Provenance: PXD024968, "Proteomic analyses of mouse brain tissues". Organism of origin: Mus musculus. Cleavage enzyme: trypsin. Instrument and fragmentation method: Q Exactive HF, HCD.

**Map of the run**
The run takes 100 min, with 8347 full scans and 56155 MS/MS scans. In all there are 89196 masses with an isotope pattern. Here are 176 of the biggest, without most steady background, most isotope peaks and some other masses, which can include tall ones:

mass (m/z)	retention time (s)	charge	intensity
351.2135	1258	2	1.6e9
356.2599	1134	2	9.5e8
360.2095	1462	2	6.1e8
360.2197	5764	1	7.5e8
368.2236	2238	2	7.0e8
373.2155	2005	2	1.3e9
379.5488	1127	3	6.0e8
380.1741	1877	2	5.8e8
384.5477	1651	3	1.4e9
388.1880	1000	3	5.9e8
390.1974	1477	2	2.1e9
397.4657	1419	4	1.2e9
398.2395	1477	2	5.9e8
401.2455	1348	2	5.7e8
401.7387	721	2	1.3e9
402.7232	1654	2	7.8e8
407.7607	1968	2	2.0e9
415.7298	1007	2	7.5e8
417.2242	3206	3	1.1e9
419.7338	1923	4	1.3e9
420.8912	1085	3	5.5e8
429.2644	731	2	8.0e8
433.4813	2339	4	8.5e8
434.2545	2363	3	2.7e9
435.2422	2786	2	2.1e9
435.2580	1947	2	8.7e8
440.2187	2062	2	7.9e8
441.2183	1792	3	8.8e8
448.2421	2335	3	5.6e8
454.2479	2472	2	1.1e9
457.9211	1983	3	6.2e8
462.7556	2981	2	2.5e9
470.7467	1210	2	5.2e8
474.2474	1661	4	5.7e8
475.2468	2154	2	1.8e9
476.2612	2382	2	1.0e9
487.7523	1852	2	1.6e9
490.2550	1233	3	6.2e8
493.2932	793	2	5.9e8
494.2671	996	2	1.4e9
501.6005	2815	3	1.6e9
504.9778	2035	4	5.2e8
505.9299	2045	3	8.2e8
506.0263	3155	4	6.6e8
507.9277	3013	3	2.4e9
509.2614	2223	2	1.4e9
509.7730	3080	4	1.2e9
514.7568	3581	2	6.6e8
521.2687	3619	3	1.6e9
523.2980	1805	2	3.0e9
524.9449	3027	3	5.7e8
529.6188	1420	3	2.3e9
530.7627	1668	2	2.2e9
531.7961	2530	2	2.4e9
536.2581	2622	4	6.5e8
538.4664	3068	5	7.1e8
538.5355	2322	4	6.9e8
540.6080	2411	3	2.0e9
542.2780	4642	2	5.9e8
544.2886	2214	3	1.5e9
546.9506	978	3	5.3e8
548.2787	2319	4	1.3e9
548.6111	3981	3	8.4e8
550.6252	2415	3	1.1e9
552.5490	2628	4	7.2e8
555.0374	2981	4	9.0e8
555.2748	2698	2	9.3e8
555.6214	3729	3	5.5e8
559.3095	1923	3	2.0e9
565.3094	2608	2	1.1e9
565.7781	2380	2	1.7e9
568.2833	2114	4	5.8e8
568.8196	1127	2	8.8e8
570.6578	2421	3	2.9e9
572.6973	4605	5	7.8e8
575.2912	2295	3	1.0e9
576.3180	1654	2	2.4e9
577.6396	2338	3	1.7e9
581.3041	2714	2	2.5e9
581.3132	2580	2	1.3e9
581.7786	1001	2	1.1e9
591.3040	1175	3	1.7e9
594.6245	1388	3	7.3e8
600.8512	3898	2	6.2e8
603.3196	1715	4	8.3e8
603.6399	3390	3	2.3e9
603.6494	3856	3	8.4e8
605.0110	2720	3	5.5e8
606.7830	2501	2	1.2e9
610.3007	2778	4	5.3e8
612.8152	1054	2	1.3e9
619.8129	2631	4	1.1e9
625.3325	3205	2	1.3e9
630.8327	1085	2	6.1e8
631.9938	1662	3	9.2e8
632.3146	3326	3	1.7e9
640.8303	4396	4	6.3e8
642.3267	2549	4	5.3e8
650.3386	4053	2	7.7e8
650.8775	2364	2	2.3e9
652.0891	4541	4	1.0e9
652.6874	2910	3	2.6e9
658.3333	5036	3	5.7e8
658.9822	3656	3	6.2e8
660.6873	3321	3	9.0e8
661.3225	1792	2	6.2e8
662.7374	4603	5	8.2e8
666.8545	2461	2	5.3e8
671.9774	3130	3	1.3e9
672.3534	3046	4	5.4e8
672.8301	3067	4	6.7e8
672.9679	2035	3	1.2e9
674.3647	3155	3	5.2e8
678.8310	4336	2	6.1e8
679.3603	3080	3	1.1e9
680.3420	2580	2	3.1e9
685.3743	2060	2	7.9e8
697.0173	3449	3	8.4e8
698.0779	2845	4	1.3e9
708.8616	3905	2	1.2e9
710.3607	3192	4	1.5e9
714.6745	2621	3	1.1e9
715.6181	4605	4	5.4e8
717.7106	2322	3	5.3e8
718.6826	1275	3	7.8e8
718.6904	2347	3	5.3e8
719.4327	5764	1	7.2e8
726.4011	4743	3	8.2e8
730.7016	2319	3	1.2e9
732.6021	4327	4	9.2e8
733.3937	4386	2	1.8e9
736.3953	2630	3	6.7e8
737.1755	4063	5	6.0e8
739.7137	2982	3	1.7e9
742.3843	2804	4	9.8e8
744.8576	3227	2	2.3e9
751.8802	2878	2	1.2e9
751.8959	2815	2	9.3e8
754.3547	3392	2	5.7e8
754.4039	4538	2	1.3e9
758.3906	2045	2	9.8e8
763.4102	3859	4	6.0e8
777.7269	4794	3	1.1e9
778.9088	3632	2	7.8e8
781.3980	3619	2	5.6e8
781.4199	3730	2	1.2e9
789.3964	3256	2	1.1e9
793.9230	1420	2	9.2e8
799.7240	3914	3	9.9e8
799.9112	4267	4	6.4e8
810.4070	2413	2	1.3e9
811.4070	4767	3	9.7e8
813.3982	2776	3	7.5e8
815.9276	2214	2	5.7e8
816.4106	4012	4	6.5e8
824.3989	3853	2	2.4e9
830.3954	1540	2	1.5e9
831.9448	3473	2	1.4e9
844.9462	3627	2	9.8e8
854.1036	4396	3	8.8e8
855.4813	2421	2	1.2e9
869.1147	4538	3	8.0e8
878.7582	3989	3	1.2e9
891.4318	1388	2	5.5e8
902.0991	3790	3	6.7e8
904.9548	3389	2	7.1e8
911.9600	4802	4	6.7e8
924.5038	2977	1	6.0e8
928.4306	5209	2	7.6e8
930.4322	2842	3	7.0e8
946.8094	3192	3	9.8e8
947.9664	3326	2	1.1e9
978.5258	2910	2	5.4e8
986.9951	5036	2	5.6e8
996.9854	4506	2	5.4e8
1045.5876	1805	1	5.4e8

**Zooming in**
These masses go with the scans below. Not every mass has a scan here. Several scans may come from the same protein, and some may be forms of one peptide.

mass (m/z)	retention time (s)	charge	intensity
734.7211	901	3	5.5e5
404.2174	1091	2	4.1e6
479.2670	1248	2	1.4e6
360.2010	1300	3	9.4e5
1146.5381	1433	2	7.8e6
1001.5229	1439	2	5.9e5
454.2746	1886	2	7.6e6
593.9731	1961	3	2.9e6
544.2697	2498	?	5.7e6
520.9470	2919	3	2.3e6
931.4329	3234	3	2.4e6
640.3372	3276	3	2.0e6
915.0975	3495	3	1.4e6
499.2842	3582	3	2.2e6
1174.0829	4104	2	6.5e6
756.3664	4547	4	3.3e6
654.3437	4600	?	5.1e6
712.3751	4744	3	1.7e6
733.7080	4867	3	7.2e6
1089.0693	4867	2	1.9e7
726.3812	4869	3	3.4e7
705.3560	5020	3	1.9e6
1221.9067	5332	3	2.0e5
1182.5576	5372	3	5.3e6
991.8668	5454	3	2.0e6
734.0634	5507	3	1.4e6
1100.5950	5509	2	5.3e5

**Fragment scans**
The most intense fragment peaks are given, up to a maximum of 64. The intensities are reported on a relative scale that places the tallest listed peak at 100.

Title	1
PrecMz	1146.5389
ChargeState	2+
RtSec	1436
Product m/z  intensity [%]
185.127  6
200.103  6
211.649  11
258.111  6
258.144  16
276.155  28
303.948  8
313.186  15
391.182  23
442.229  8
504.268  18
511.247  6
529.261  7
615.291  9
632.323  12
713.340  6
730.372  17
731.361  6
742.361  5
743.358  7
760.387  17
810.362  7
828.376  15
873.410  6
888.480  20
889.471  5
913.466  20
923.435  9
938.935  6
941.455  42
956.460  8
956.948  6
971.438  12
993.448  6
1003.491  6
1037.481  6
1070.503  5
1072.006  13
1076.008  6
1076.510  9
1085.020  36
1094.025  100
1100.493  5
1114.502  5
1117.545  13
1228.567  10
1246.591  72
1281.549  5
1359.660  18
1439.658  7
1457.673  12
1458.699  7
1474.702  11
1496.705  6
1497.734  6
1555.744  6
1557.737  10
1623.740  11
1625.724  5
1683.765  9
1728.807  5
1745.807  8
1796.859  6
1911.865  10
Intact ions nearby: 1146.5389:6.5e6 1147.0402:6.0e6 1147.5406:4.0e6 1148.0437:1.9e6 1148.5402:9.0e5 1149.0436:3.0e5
Marked peaks: -
Sequences that fit: no confident match

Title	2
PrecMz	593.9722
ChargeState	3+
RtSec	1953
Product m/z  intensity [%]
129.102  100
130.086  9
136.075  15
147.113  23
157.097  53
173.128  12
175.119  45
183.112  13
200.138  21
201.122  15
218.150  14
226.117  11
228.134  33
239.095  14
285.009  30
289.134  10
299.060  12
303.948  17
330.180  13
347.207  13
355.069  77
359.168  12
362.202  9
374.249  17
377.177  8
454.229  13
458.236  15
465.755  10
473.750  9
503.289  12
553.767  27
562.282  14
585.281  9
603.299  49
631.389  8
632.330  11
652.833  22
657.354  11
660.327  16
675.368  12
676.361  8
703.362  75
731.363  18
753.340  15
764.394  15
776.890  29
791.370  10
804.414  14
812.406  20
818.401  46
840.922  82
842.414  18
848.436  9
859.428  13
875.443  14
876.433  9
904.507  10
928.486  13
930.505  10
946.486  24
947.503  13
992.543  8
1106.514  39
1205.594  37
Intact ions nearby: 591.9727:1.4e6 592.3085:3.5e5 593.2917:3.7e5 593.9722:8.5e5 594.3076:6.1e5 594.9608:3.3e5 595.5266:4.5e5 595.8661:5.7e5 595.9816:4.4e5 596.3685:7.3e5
Marked peaks:
m/z 175.119: y1+
m/z 374.249: y3+
m/z 503.289: y4+
m/z 632.330: y5+
m/z 703.362: y6+
m/z 818.401: y7+
m/z 946.486: y8+
m/z 473.750: y8++
m/z 1106.514: y9+
m/z 553.767: y9++
m/z 1205.594: y10+
m/z 603.299: y10++
m/z 652.833: y11++
m/z 776.890: y13++
m/z 812.406: y14++
m/z 840.922: y15++
m/z 157.097: b2+
m/z 228.134: b3+
m/z 928.486: y8-H2O+
m/z 458.236: b5-H2O+
m/z 129.102: a2+
m/z 200.138: a3+
m/z 173.128: internal TV-CO
m/z 183.112: internal TV-H2O
m/z 201.122: internal TV
m/z 289.134: internal C(cam)K
Sequences that fit:
1. VGAFTVVC(cam)KDAEEAKR (confidence 99%)
Source protein: Aspartate aminotransferase, mitochondrial (Got2, P05202)

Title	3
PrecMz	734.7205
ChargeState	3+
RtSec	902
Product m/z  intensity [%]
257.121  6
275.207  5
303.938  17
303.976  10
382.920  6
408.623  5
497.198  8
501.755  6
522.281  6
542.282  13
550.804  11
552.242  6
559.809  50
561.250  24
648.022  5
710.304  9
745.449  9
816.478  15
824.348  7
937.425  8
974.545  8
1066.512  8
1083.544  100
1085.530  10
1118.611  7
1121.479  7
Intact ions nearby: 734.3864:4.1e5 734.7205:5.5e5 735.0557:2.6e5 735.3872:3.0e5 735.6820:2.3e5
Marked peaks:
m/z 1118.611: y11+
m/z 559.809: y11++
m/z 1083.544: b10+
m/z 542.282: b10++
m/z 550.804: y11-H2O++
Sequences that fit:
1. TQSRLTPPAMPPPPTTQGAPR as its M+1 isotope (confidence 30%)
Source protein: Protein CBFA2T1 (Runx1t1, Q61909), if the peptide is right

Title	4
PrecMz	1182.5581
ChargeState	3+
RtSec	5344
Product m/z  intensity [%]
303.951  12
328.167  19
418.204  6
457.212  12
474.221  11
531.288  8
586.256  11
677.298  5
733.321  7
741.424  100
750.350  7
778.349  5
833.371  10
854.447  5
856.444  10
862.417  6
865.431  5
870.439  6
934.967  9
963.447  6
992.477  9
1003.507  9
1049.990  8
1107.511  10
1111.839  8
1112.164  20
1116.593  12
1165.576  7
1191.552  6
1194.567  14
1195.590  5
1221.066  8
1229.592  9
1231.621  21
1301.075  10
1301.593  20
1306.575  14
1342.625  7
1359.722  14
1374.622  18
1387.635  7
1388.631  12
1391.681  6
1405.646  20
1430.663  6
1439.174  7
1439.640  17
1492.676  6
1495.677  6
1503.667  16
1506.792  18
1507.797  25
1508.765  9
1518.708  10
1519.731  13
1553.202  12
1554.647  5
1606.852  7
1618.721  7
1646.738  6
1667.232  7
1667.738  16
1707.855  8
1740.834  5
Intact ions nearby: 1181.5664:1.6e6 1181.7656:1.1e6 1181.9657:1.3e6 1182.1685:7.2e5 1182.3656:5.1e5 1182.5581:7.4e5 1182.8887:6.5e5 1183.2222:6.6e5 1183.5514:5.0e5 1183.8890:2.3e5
Marked peaks:
m/z 870.439: y14++
m/z 934.967: y15++
m/z 992.477: y16++
m/z 1049.990: y17++
m/z 1107.511: y18++
m/z 1221.066: y20++
m/z 1301.075: y21++
m/z 1374.622: y22++
m/z 1503.667: y24++
m/z 1553.202: y25++
m/z 1618.721: y26++
m/z 1667.232: y27++
m/z 1667.738: y27++ M+1
Sequences that fit:
1. LVPMVEEFC(cam)NLDDDELRESC(cam)LQAFEAFLR (confidence 90%)
Source protein: Cullin-associated NEDD8-dissociated protein 2 (Cand2, Q6ZQ73)

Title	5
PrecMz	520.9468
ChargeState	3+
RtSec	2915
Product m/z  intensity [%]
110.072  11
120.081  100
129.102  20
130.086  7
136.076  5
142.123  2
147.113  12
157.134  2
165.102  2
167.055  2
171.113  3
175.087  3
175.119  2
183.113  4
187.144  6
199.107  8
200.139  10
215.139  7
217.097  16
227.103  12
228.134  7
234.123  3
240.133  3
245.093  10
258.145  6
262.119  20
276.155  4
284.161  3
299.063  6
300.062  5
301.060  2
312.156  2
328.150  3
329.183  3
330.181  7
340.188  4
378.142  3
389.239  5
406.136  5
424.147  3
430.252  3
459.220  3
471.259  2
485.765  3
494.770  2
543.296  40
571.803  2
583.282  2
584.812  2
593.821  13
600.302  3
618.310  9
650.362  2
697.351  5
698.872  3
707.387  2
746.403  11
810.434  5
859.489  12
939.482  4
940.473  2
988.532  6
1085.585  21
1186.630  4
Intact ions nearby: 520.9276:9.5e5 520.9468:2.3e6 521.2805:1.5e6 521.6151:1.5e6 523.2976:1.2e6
Marked peaks:
m/z 147.113: y1+
m/z 276.155: y2+
m/z 389.239: y3+
m/z 618.310: y5+
m/z 746.403: y6+
m/z 859.489: y7+
m/z 430.252: y7++
m/z 988.532: y8+
m/z 494.770: y8++
m/z 1085.585: y9+
m/z 543.296: y9++
m/z 1186.630: y10+
m/z 593.821: y10++
m/z 650.362: y11++
m/z 707.387: y12++
m/z 262.119: b2+
m/z 129.102: y1-H2O+
m/z 130.086: y1-NH3+
m/z 258.145: y2-H2O+
m/z 600.302: y5-H2O+
m/z 485.765: y8-H2O++
m/z 584.812: y10-H2O++
m/z 245.093: b2-NH3+
m/z 459.220: b4-NH3+
m/z 234.123: a2+
m/z 171.113: internal TP-CO
m/z 187.144: internal IT-CO
m/z 199.107: internal TP
m/z 200.139: internal NI-CO
m/z 215.139: internal IT
m/z 227.103: internal PE
m/z 228.134: internal NI
m/z 328.150: internal TPE
m/z 329.183: internal NIT
m/z 340.188: internal PEI
m/z 471.259: internal IKND
m/z 697.351: internal PEIKND
m/z 120.081: immonium F
Sequences that fit:
1. FNITPEIKNDIEK (confidence 99%)
Source protein: Carnitine O-acetyltransferase (Crat, P47934)

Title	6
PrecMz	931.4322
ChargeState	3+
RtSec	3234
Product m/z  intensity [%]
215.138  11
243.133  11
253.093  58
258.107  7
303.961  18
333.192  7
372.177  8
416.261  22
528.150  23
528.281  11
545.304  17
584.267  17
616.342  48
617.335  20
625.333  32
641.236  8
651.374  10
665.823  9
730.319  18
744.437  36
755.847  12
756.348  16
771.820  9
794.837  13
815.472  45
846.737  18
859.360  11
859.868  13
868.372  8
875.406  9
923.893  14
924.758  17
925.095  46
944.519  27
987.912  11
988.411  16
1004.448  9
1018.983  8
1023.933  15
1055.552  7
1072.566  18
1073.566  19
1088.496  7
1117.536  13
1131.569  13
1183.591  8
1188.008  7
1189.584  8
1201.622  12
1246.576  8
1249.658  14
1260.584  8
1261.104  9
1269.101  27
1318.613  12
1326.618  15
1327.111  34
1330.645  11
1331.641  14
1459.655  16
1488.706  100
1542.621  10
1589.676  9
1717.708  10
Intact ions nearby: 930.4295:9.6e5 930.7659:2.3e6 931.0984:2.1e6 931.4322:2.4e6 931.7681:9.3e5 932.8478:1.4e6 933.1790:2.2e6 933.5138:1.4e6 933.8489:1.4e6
Marked peaks:
m/z 416.261: y3+
m/z 545.304: y4+
m/z 616.342: y5+
m/z 744.437: y6+
m/z 815.472: y7+
m/z 944.519: y8+
m/z 253.093: b2+
m/z 528.150: b4+
m/z 641.236: b5+
m/z 584.267: b9++
m/z 730.319: b11++
m/z 794.837: b12++
m/z 1717.708: b13+
m/z 859.360: b13++
m/z 528.281: y4-NH3+
m/z 859.868: b13++ M+1
Sequences that fit:
1. HDC(cam)DLLREQYEEEMEAKAELQR (confidence 90%)
Source protein: Myosin-6 (Myh6, Q02566)

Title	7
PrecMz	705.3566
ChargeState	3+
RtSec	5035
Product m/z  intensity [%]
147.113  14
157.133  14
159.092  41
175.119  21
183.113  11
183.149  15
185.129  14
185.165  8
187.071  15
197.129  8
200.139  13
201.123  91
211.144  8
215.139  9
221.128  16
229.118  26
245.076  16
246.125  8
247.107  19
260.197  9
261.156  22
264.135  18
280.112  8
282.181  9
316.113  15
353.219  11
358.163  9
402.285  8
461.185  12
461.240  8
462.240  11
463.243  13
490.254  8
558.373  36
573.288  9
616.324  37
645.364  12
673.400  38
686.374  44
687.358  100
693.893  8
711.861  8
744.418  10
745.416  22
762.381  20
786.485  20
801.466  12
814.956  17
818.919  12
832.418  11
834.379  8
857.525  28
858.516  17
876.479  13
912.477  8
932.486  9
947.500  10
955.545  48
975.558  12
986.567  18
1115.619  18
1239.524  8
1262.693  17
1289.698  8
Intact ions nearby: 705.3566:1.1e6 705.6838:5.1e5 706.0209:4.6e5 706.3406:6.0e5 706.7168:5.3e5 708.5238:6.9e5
Marked peaks:
m/z 175.119: y1+
m/z 402.285: y3+
m/z 558.373: y5+
m/z 673.400: y6+
m/z 786.485: y7+
m/z 857.525: y8+
m/z 986.567: y9+
m/z 1115.619: y10+
m/z 1262.693: y11+
m/z 711.861: y12++
m/z 762.381: y13++
m/z 818.919: y14++
m/z 461.185: b3-NH3+
m/z 573.288: b4-H2O+
m/z 1239.524: b9-H2O+
m/z 264.135: a2+
m/z 159.092: immonium W
Sequences that fit:
1. QYWLTC(cam)FEEALDGVVKR (confidence 90%)
Source protein: 4'-phosphopantetheine phosphatase (Pank4, Q80YV4)

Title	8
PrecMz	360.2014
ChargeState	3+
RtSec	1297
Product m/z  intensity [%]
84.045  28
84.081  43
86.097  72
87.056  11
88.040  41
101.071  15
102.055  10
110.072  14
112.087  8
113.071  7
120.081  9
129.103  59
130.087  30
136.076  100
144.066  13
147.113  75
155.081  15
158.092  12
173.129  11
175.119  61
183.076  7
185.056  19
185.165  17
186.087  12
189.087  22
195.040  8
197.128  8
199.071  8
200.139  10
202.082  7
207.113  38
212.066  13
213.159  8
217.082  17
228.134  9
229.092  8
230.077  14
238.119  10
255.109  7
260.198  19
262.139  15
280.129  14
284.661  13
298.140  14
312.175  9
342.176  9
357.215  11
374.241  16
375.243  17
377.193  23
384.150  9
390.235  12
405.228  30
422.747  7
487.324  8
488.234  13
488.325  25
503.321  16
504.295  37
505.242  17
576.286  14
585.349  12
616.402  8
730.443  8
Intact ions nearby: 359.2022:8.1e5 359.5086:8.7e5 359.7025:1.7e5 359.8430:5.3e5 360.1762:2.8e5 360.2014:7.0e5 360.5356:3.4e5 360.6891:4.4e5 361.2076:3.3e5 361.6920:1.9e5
Marked peaks:
m/z 147.113: y1+
m/z 262.139: y2+
m/z 390.235: y3+
m/z 503.321: y4+
m/z 616.402: y5+
m/z 730.443: y6+
m/z 422.747: y7++
m/z 129.103: y1-H2O+
m/z 130.087: y1-NH3+
m/z 357.215: y6-NH3++
m/z 207.113: a2+
m/z 342.176: internal NNL
m/z 505.242: internal YNNL
m/z 84.081: immonium K-NH3
m/z 86.097: immonium L/I
m/z 87.056: immonium N
m/z 88.040: immonium D
m/z 136.076: immonium Y
Sequences that fit:
1. AYNNLIKDK (confidence 99%)
Source protein: Carnitine O-acetyltransferase (Crat, P47934)

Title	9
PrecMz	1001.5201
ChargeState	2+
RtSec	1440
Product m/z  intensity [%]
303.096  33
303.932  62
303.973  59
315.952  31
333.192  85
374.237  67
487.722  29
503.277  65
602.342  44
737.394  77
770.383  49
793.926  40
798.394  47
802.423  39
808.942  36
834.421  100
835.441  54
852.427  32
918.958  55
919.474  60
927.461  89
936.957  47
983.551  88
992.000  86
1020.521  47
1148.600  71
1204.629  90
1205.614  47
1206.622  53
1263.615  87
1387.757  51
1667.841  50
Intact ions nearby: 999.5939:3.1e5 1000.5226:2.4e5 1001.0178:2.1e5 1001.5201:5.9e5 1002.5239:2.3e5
Marked peaks: -
Sequences that fit: none found

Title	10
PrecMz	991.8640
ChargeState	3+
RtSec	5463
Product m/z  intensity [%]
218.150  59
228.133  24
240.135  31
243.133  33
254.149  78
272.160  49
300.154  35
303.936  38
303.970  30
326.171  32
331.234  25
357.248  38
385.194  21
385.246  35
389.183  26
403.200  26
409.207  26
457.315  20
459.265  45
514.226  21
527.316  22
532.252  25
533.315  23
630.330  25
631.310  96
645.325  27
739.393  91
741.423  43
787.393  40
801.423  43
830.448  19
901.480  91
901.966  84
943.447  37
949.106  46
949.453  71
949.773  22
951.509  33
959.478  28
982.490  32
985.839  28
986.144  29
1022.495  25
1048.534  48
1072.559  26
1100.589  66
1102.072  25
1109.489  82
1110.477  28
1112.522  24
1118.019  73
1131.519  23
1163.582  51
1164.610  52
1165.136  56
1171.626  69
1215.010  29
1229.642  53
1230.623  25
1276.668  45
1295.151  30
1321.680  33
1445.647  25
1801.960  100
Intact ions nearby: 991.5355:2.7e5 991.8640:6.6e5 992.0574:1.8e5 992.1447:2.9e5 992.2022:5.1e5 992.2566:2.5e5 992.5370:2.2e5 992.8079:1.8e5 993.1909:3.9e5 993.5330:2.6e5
Marked peaks:
m/z 218.150: y2+
m/z 331.234: y3+
m/z 533.315: y5+
m/z 459.265: y8++
m/z 1163.582: y10+
m/z 1276.668: y11+
m/z 1801.960: y16+
m/z 901.480: y16++
m/z 1100.589: y20++
m/z 272.160: b3+
m/z 385.246: b4+
m/z 645.325: b6+
m/z 830.448: b8+
m/z 959.478: b9+
m/z 1072.559: b10+
m/z 1171.626: b11+
m/z 1321.680: b24++
m/z 630.330: y6-H2O+
m/z 631.310: y6-NH3+
m/z 787.393: y14-H2O++
m/z 254.149: b3-H2O+
m/z 357.248: a4+
m/z 985.839: precursor-NH3+++
m/z 243.133: internal EL
m/z 300.154: internal GEL
m/z 326.171: internal PLD
m/z 389.183: internal MEK
m/z 403.200: internal SAIM
Sequences that fit:
1. LSAIMEKGELVPLDTVLDMLRDAMLAK as its M+1 isotope (confidence 35%)
Source protein: Adenylate kinase isoenzyme 1 (Ak1, Q9R0Y5), if the peptide is right

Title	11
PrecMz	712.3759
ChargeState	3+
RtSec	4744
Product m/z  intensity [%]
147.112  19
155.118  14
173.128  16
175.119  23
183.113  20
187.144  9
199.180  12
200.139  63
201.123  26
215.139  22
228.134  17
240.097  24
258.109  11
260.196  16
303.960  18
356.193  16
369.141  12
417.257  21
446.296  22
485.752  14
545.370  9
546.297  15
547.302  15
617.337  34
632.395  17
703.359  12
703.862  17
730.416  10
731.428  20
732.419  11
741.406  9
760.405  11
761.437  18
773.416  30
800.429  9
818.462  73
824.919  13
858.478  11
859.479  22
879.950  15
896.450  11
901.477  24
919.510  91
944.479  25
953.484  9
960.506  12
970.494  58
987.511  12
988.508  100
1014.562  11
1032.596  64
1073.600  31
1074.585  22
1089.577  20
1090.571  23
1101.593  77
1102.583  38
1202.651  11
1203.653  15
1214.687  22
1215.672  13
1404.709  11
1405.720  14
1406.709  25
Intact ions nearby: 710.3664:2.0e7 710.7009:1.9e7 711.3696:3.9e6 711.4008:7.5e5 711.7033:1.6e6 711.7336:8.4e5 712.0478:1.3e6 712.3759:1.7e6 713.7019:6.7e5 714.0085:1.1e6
Marked peaks: -
Sequences that fit: unassigned

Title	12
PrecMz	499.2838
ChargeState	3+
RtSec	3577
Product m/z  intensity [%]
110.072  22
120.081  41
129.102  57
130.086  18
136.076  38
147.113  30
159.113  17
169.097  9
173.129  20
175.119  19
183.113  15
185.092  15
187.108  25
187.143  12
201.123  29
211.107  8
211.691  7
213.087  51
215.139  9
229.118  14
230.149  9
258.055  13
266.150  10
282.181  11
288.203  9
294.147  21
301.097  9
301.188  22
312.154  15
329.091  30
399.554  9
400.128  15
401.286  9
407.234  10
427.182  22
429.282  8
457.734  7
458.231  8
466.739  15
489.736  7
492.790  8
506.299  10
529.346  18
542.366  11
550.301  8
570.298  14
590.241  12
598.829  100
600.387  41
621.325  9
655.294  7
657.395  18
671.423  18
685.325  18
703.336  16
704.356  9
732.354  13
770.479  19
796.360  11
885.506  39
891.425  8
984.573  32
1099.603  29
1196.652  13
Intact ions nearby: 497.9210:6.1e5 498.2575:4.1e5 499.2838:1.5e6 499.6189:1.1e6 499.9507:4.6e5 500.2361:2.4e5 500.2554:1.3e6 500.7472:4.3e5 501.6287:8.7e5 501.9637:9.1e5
Marked peaks:
m/z 147.113: y1+
m/z 301.188: y3+
m/z 429.282: y4+
m/z 542.366: y5+
m/z 657.395: y6+
m/z 770.479: y7+
m/z 885.506: y8+
m/z 984.573: y9+
m/z 492.790: y9++
m/z 1099.603: y10+
m/z 550.301: y10++
m/z 1196.652: y11+
m/z 598.829: y11++
m/z 399.554: y11+++
m/z 187.108: b2+
m/z 129.102: y1-H2O+
m/z 130.086: y1-NH3+
m/z 169.097: b2-H2O+
m/z 282.181: b3-H2O+
m/z 159.113: a2+
m/z 312.154: internal PDV
m/z 427.182: internal PDVD
m/z 655.294: internal PDVDLD
Sequences that fit:
1. VSLPDVDLDLKGPK (confidence 99%)
Source protein: AHNAK nucleoprotein (Ahnak, E9Q616)

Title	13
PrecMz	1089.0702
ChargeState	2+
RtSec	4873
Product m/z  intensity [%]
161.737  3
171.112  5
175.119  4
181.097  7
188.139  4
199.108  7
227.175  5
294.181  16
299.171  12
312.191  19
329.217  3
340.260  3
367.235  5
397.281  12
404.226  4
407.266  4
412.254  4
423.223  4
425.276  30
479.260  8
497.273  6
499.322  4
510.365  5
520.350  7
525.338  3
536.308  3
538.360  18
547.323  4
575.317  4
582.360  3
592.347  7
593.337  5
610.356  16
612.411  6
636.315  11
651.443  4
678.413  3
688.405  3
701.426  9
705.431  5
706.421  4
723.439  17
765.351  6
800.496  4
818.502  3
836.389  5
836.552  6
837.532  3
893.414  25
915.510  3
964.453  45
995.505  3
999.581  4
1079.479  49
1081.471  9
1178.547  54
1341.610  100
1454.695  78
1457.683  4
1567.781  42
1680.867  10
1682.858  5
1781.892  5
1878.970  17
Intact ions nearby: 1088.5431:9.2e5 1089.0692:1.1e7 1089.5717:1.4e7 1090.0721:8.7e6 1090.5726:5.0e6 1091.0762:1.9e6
Marked peaks:
m/z 175.119: y1+
m/z 404.226: y3+
m/z 636.315: y5+
m/z 765.351: y6+
m/z 836.389: y7+
m/z 893.414: y8+
m/z 964.453: y9+
m/z 1079.479: y10+
m/z 1178.547: y11+
m/z 1341.610: y12+
m/z 1454.695: y13+
m/z 1567.781: y14+
m/z 1680.867: y15+
m/z 1781.892: y16+
m/z 1878.970: y17+
m/z 171.112: b2+
m/z 299.171: b3+
m/z 497.273: b5+
m/z 610.356: b6+
m/z 723.439: b7+
m/z 999.581: b9+
m/z 995.505: y18-NH3++
m/z 479.260: b5-H2O+
m/z 592.347: b6-H2O+
m/z 593.337: b6-NH3+
m/z 705.431: b7-H2O+
m/z 706.421: b7-NH3+
m/z 582.360: a6+
m/z 181.097: internal PT-H2O
m/z 199.108: internal PT
m/z 227.175: internal LL
m/z 294.181: internal PTL-H2O
m/z 312.191: internal PTL
m/z 340.260: internal LLL
m/z 425.276: internal PTLL
m/z 538.360: internal PTLLL
m/z 701.426: internal PTLLLY
Sequences that fit:
1. IGQPTLLLYVDAGAETMTQR (confidence 99%)
Source protein: Adenylate kinase isoenzyme 1 (Ak1, Q9R0Y5)

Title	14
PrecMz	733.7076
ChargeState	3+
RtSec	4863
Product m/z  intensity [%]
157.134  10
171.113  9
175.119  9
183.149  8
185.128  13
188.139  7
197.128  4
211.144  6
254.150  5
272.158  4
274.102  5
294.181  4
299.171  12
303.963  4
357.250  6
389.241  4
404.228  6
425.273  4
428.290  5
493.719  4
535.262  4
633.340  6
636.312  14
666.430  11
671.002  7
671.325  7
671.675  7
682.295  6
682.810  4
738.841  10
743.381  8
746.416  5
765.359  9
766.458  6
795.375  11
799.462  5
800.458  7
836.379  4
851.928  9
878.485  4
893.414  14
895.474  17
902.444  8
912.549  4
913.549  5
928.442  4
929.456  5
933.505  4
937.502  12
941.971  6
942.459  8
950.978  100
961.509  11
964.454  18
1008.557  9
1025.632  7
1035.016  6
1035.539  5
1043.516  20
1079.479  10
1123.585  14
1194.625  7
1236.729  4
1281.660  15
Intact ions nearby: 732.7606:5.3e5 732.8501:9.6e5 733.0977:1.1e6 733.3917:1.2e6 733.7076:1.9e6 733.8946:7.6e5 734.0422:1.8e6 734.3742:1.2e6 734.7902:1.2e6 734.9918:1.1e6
Compared with scan 13, this peptide measures about 21.98 Da heavier. The peaks in common include that scan's b2+, b3+, y1+, y3+, y5+, y6+, y8+ and y9+.
Marked peaks:
m/z 175.119: y1+
m/z 404.228: y3+
m/z 535.262: y4+
m/z 636.312: y5+
m/z 765.359: y6+
m/z 893.414: y8+
m/z 964.454: y9+
m/z 682.295: y12++
m/z 738.841: y13++
m/z 795.375: y14++
m/z 851.928: y15++
m/z 902.444: y16++
m/z 950.978: y17++
m/z 1043.516: y19++
m/z 171.113: b2+
m/z 299.171: b3+
m/z 941.971: y17-H2O++
m/z 942.459: y17-NH3++
m/z 1035.016: y19-NH3++
m/z 425.273: internal PTLL
Sequences that fit:
1. IGQPTLLLYVDAGAETMTQR with a sodium ion in place of a proton (+21.982 Da); the site is not settled (confidence 90%)
Source protein: Adenylate kinase isoenzyme 1 (Ak1, Q9R0Y5)

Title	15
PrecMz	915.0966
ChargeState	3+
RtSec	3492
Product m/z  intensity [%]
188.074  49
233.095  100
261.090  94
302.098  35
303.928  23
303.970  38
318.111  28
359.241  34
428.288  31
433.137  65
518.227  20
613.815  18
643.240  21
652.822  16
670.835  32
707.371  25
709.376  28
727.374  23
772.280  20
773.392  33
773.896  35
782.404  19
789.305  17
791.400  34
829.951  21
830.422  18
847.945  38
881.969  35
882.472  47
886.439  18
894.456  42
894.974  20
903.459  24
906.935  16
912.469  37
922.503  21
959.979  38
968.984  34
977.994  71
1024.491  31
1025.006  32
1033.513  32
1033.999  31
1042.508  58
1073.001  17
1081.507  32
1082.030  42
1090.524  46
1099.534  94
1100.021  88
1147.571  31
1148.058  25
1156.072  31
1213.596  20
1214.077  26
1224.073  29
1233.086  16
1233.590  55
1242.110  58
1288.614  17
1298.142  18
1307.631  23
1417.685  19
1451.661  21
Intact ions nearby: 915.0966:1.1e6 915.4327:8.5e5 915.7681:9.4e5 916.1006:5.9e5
Marked peaks:
m/z 977.994: y17++
m/z 1042.508: y18++
m/z 1099.534: y19++
m/z 1156.072: y20++
m/z 1213.596: y21++
m/z 1242.110: y22++
m/z 261.090: b2+
m/z 318.111: b3+
m/z 433.137: b4+
m/z 789.305: b7+
m/z 968.984: y17-H2O++
m/z 1033.513: y18-H2O++
m/z 1033.999: y18-NH3++
m/z 1090.524: y19-H2O++
m/z 1147.571: y20-NH3++
m/z 1233.086: y22-H2O++
m/z 1233.590: y22-NH3++
m/z 643.240: b6-NH3+
m/z 772.280: b7-NH3+
m/z 233.095: a2+
m/z 302.098: internal EGD
Sequences that fit:
1. MEGDLNEM(ox)EIQLSQANRIASEAQK with a sodium ion in place of a proton (+21.982 Da); the site is not settled (confidence 40%)
Source protein: Myosin-6 (Myh6, Q02566), if the peptide is right

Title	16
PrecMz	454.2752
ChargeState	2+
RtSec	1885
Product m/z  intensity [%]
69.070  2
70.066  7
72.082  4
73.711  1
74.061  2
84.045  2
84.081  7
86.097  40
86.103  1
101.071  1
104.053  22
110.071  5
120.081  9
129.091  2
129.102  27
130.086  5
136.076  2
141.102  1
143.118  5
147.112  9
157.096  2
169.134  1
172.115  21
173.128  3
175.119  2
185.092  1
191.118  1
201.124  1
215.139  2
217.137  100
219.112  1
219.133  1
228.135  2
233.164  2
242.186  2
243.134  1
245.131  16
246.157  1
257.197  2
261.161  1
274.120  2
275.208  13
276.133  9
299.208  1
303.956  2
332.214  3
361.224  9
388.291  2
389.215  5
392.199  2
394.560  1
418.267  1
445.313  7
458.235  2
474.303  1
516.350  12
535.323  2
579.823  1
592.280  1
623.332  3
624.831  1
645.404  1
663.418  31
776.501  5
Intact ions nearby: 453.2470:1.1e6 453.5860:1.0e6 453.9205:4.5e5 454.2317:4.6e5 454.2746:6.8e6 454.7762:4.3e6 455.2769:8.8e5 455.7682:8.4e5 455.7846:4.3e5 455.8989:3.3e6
Marked peaks:
m/z 147.112: y1+
m/z 275.208: y2+
m/z 388.291: y3+
m/z 445.313: y4+
m/z 516.350: y5+
m/z 663.418: y6+
m/z 332.214: y6++
m/z 776.501: y7+
m/z 245.131: b2+
m/z 392.199: b3+
m/z 129.102: y1-H2O+
m/z 130.086: y1-NH3+
m/z 257.197: y2-H2O+
m/z 217.137: a2+
m/z 191.118: internal FA-CO
m/z 219.112: internal FA
m/z 233.164: internal IF-CO
m/z 242.186: internal IK
m/z 261.161: internal IF
m/z 276.133: internal FAG
m/z 299.208: internal GIK
m/z 389.215: internal IFAG
m/z 84.081: immonium K-NH3
m/z 86.097: immonium L/I
m/z 104.053: immonium M
m/z 120.081: immonium F
Sequences that fit:
1. MIFAGIKK (confidence 99%)
Source protein: Cytochrome c, somatic (Cycs, P62897) (or a close relative)

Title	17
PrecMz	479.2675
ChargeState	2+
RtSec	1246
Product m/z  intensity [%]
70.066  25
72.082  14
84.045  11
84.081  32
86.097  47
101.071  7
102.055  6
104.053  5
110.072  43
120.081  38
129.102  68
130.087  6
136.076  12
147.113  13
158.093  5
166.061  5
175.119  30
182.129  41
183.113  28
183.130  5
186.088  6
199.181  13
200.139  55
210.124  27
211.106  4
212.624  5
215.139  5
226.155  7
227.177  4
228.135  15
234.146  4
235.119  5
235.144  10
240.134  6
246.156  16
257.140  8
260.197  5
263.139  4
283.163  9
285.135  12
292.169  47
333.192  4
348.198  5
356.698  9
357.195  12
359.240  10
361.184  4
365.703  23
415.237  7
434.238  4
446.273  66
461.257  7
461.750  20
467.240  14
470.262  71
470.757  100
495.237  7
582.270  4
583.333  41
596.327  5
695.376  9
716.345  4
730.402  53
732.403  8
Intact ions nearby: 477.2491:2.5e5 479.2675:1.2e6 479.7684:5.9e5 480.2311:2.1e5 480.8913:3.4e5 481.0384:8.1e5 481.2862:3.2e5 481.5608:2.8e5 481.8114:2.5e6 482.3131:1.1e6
Marked peaks:
m/z 175.119: y1+
m/z 246.156: y2+
m/z 359.240: y3+
m/z 446.273: y4+
m/z 583.333: y5+
m/z 292.169: y5++
m/z 730.402: y6+
m/z 365.703: y6++
m/z 415.237: y7++
m/z 228.135: b2+
m/z 356.698: b6++
m/z 158.093: y1-NH3+
m/z 283.163: y5-H2O++
m/z 210.124: b2-H2O+
m/z 211.106: b2-NH3+
m/z 357.195: b3-H2O+
m/z 495.237: b4-NH3+
m/z 582.270: b5-NH3+
m/z 101.071: a1+
m/z 200.139: a2+
m/z 470.262: precursor-H2O++
m/z 470.757: precursor-NH3++
m/z 257.140: internal FH-CO
m/z 285.135: internal FH
m/z 72.082: immonium V
m/z 84.045: immonium Q-NH3
m/z 86.097: immonium L/I
m/z 110.072: immonium H
m/z 120.081: immonium F
Sequences that fit:
1. QVFHSLAR (confidence 99%)
Source protein: Cullin-associated NEDD8-dissociated protein 2 (Cand2, Q6ZQ73)

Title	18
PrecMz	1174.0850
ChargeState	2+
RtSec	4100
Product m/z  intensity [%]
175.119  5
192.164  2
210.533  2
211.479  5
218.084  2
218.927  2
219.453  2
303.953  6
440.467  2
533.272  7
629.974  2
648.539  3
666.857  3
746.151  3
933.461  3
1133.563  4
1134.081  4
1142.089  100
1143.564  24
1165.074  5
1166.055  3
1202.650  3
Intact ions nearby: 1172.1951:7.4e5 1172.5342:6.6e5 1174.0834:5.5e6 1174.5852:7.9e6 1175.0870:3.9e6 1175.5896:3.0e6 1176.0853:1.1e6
Marked peaks: -
Sequences that fit: no reliable match

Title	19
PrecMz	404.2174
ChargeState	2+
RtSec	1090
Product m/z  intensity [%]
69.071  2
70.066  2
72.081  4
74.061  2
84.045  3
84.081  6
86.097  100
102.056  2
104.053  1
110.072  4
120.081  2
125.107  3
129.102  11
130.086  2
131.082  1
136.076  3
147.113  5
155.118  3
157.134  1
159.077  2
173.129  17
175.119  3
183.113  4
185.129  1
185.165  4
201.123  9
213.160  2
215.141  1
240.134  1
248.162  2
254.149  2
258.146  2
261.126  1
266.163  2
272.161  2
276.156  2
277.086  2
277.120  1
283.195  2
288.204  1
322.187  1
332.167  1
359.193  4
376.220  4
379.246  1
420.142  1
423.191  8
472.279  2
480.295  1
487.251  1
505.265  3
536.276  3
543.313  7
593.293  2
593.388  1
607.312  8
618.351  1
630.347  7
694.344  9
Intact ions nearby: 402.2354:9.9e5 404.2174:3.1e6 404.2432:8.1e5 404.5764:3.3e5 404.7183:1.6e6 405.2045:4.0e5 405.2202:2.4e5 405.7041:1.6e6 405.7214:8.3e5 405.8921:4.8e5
Marked peaks:
m/z 147.113: y1+
m/z 276.156: y2+
m/z 423.191: y3+
m/z 536.276: y4+
m/z 607.312: y5+
m/z 694.344: y6+
m/z 201.123: b2+
m/z 272.161: b3+
m/z 129.102: y1-H2O+
m/z 130.086: y1-NH3+
m/z 258.146: y2-H2O+
m/z 359.193: y3-CH4SO+
m/z 472.279: y4-CH4SO+
m/z 543.313: y5-CH4SO+
m/z 630.347: y6-CH4SO+
m/z 183.113: b2-H2O+
m/z 254.149: b3-H2O+
m/z 173.129: a2+
m/z 131.082: internal SA-CO
m/z 157.134: internal AI-CO
m/z 159.077: internal SA
m/z 185.129: internal AI
m/z 261.126: internal IM(ox)
m/z 277.086: internal M(ox)E
m/z 332.167: internal AIM(ox)
m/z 84.045: immonium E-H2O
m/z 84.081: immonium K-NH3
m/z 86.097: immonium L/I
m/z 102.056: immonium E
m/z 104.053: immonium M
Sequences that fit:
1. LSAIM(ox)EK (confidence 99%)
Source protein: Adenylate kinase isoenzyme 1 (Ak1, Q9R0Y5)
Likely co-fragmented peptide: KHTLIIEGATK (3+), giving y2+ 248.162, b2+ 266.163, y4+ 376.220, b4+ 480.295, y5+ 505.265, y6+ 618.351

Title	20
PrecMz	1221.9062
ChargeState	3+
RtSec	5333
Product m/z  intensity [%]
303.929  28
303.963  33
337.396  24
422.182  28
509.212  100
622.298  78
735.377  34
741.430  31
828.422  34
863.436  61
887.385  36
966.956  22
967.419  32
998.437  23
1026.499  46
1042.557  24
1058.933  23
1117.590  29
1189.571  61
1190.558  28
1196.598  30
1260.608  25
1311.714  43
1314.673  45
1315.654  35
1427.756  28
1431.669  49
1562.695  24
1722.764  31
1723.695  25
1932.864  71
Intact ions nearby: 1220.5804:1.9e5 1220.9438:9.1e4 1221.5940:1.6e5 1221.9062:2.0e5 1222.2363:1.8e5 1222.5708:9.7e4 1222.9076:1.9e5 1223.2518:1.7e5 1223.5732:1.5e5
Marked peaks:
m/z 422.182: y3+
m/z 509.212: y4+
m/z 622.298: y5+
m/z 735.377: y6+
m/z 863.436: y7+
m/z 1026.499: y8+
m/z 1189.571: y9+
m/z 1431.669: y11+
m/z 1562.695: y12+
m/z 1722.764: y13+
m/z 1932.864: y15+
m/z 966.956: y15++
m/z 887.385: b8-NH3+
Sequences that fit:
1. SMIDNETLPVEFLGGQPLC(cam)MNQYYQILSSC(cam)R (confidence 90%)
Source protein: Carnitine O-acetyltransferase (Crat, P47934)

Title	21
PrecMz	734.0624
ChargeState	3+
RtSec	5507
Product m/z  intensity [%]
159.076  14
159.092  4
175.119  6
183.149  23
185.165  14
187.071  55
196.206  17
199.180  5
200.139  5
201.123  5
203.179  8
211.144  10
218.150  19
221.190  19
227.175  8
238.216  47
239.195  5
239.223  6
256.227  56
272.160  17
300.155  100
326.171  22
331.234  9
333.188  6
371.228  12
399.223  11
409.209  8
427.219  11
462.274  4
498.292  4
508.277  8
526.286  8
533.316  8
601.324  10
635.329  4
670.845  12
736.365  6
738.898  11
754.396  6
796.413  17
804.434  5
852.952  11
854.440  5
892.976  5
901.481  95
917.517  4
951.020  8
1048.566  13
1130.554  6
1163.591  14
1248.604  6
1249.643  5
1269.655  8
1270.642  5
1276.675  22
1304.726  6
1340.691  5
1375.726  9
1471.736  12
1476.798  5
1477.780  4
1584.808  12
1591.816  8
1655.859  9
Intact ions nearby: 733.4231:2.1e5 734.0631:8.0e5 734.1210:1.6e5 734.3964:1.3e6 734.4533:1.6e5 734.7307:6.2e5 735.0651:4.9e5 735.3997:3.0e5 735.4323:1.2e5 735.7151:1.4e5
Marked peaks:
m/z 218.150: y2+
m/z 331.234: y3+
m/z 462.274: y4+
m/z 533.316: y5+
m/z 804.434: y7+
m/z 917.517: y8+
m/z 1048.566: y9+
m/z 1163.591: y10+
m/z 1276.675: y11+
m/z 1476.798: y13+
m/z 738.898: y13++
m/z 1591.816: y14+
m/z 796.413: y14++
m/z 852.952: y15++
m/z 901.481: y16++
m/z 951.020: y17++
m/z 187.071: b2+
m/z 300.155: b3+
m/z 399.223: b4+
m/z 200.139: y2-H2O+
m/z 201.123: y2-NH3+
m/z 159.076: a2+
m/z 272.160: a3+
m/z 371.228: a4+
m/z 183.149: internal PL-CO
m/z 211.144: internal PL
m/z 326.171: internal PLD
m/z 427.219: internal PLDT
m/z 526.286: internal PLDTV
Sequences that fit:
1. GELVPLDTVLDMLRDAMLAK (confidence 99%)
Source protein: Adenylate kinase isoenzyme 1 (Ak1, Q9R0Y5)

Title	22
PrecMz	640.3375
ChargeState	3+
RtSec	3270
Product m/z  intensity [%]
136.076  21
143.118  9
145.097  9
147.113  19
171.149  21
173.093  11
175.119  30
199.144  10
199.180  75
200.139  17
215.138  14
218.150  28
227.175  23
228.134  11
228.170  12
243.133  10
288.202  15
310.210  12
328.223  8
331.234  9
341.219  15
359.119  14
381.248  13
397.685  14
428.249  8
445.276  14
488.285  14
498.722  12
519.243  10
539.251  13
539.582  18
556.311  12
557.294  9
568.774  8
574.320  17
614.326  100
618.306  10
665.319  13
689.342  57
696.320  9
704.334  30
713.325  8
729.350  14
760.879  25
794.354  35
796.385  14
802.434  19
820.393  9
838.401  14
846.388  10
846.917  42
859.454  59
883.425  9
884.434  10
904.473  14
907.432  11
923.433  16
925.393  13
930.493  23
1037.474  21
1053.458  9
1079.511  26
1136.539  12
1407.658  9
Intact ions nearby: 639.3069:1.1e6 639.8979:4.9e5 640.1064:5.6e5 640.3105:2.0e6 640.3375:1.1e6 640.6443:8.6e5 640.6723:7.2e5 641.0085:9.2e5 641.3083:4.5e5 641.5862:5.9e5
Marked peaks: -
Sequences that fit: not identified

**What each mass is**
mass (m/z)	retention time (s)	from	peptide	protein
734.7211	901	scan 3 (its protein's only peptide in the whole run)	TQSRLTPPAMPPPPTTQGAPR as its M+1 isotope (only a guess)	Runx1t1, if the peptide is right (rests on one peptide)
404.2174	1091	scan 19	LSAIM(ox)EK	Ak1
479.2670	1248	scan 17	QVFHSLAR	Cand2
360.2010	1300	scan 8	AYNNLIKDK	Crat
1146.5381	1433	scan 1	unknown	-
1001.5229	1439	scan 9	unknown	-
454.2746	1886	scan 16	MIFAGIKK	Cycs (or a close relative)
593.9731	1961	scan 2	VGAFTVVC(cam)KDAEEAKR	Got2
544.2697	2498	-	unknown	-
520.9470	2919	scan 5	FNITPEIKNDIEK	Crat
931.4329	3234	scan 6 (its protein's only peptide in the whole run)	HDC(cam)DLLREQYEEEMEAKAELQR	Myh6 (rests on one peptide)
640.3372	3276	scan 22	unknown	-
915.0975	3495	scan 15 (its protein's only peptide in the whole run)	MEGDLNEM(ox)EIQLSQANRIASEAQK + a sodium ion in place of a proton (+21.982 Da) (site open) (only a guess)	Myh6, if the peptide is right (rests on one peptide)
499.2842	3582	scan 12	VSLPDVDLDLKGPK	Ahnak
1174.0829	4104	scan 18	unknown	-
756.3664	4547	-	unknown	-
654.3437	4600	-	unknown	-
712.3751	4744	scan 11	unknown	-
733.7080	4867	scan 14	IGQPTLLLYVDAGAETMTQR, carrying a sodium ion in place of a proton (+21.982 Da) at an undetermined site	Ak1
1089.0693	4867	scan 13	IGQPTLLLYVDAGAETMTQR	Ak1
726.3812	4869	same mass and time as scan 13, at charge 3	IGQPTLLLYVDAGAETMTQR	Ak1
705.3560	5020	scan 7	QYWLTC(cam)FEEALDGVVKR	Pank4
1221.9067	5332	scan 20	SMIDNETLPVEFLGGQPLC(cam)MNQYYQILSSC(cam)R	Crat
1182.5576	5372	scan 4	LVPMVEEFC(cam)NLDDDELRESC(cam)LQAFEAFLR	Cand2
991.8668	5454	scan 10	LSAIMEKGELVPLDTVLDMLRDAMLAK as its M+1 isotope (only a guess)	Ak1, if the peptide is right
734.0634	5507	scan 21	GELVPLDTVLDMLRDAMLAK	Ak1
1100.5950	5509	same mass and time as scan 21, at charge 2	GELVPLDTVLDMLRDAMLAK	Ak1

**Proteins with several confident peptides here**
- Scans 4 and 17: 2 peptides of Cullin-associated NEDD8-dissociated protein 2 (Cand2, Q6ZQ73). These scans cover residues 259-287 and 798-805 of its 1235 residues.
- Scans 5, 8 and 20: 3 peptides of Carnitine O-acetyltransferase (Crat, P47934). These scans cover residues 151-181, 262-270 and 383-395 of its 626 residues.
- Scans 13, 14, 19 and 21: 3 peptides of Adenylate kinase isoenzyme 1 (Ak1, Q9R0Y5). These scans cover residues 57-83 and 109-128 of its 194 residues. Scan 10 may belong here too.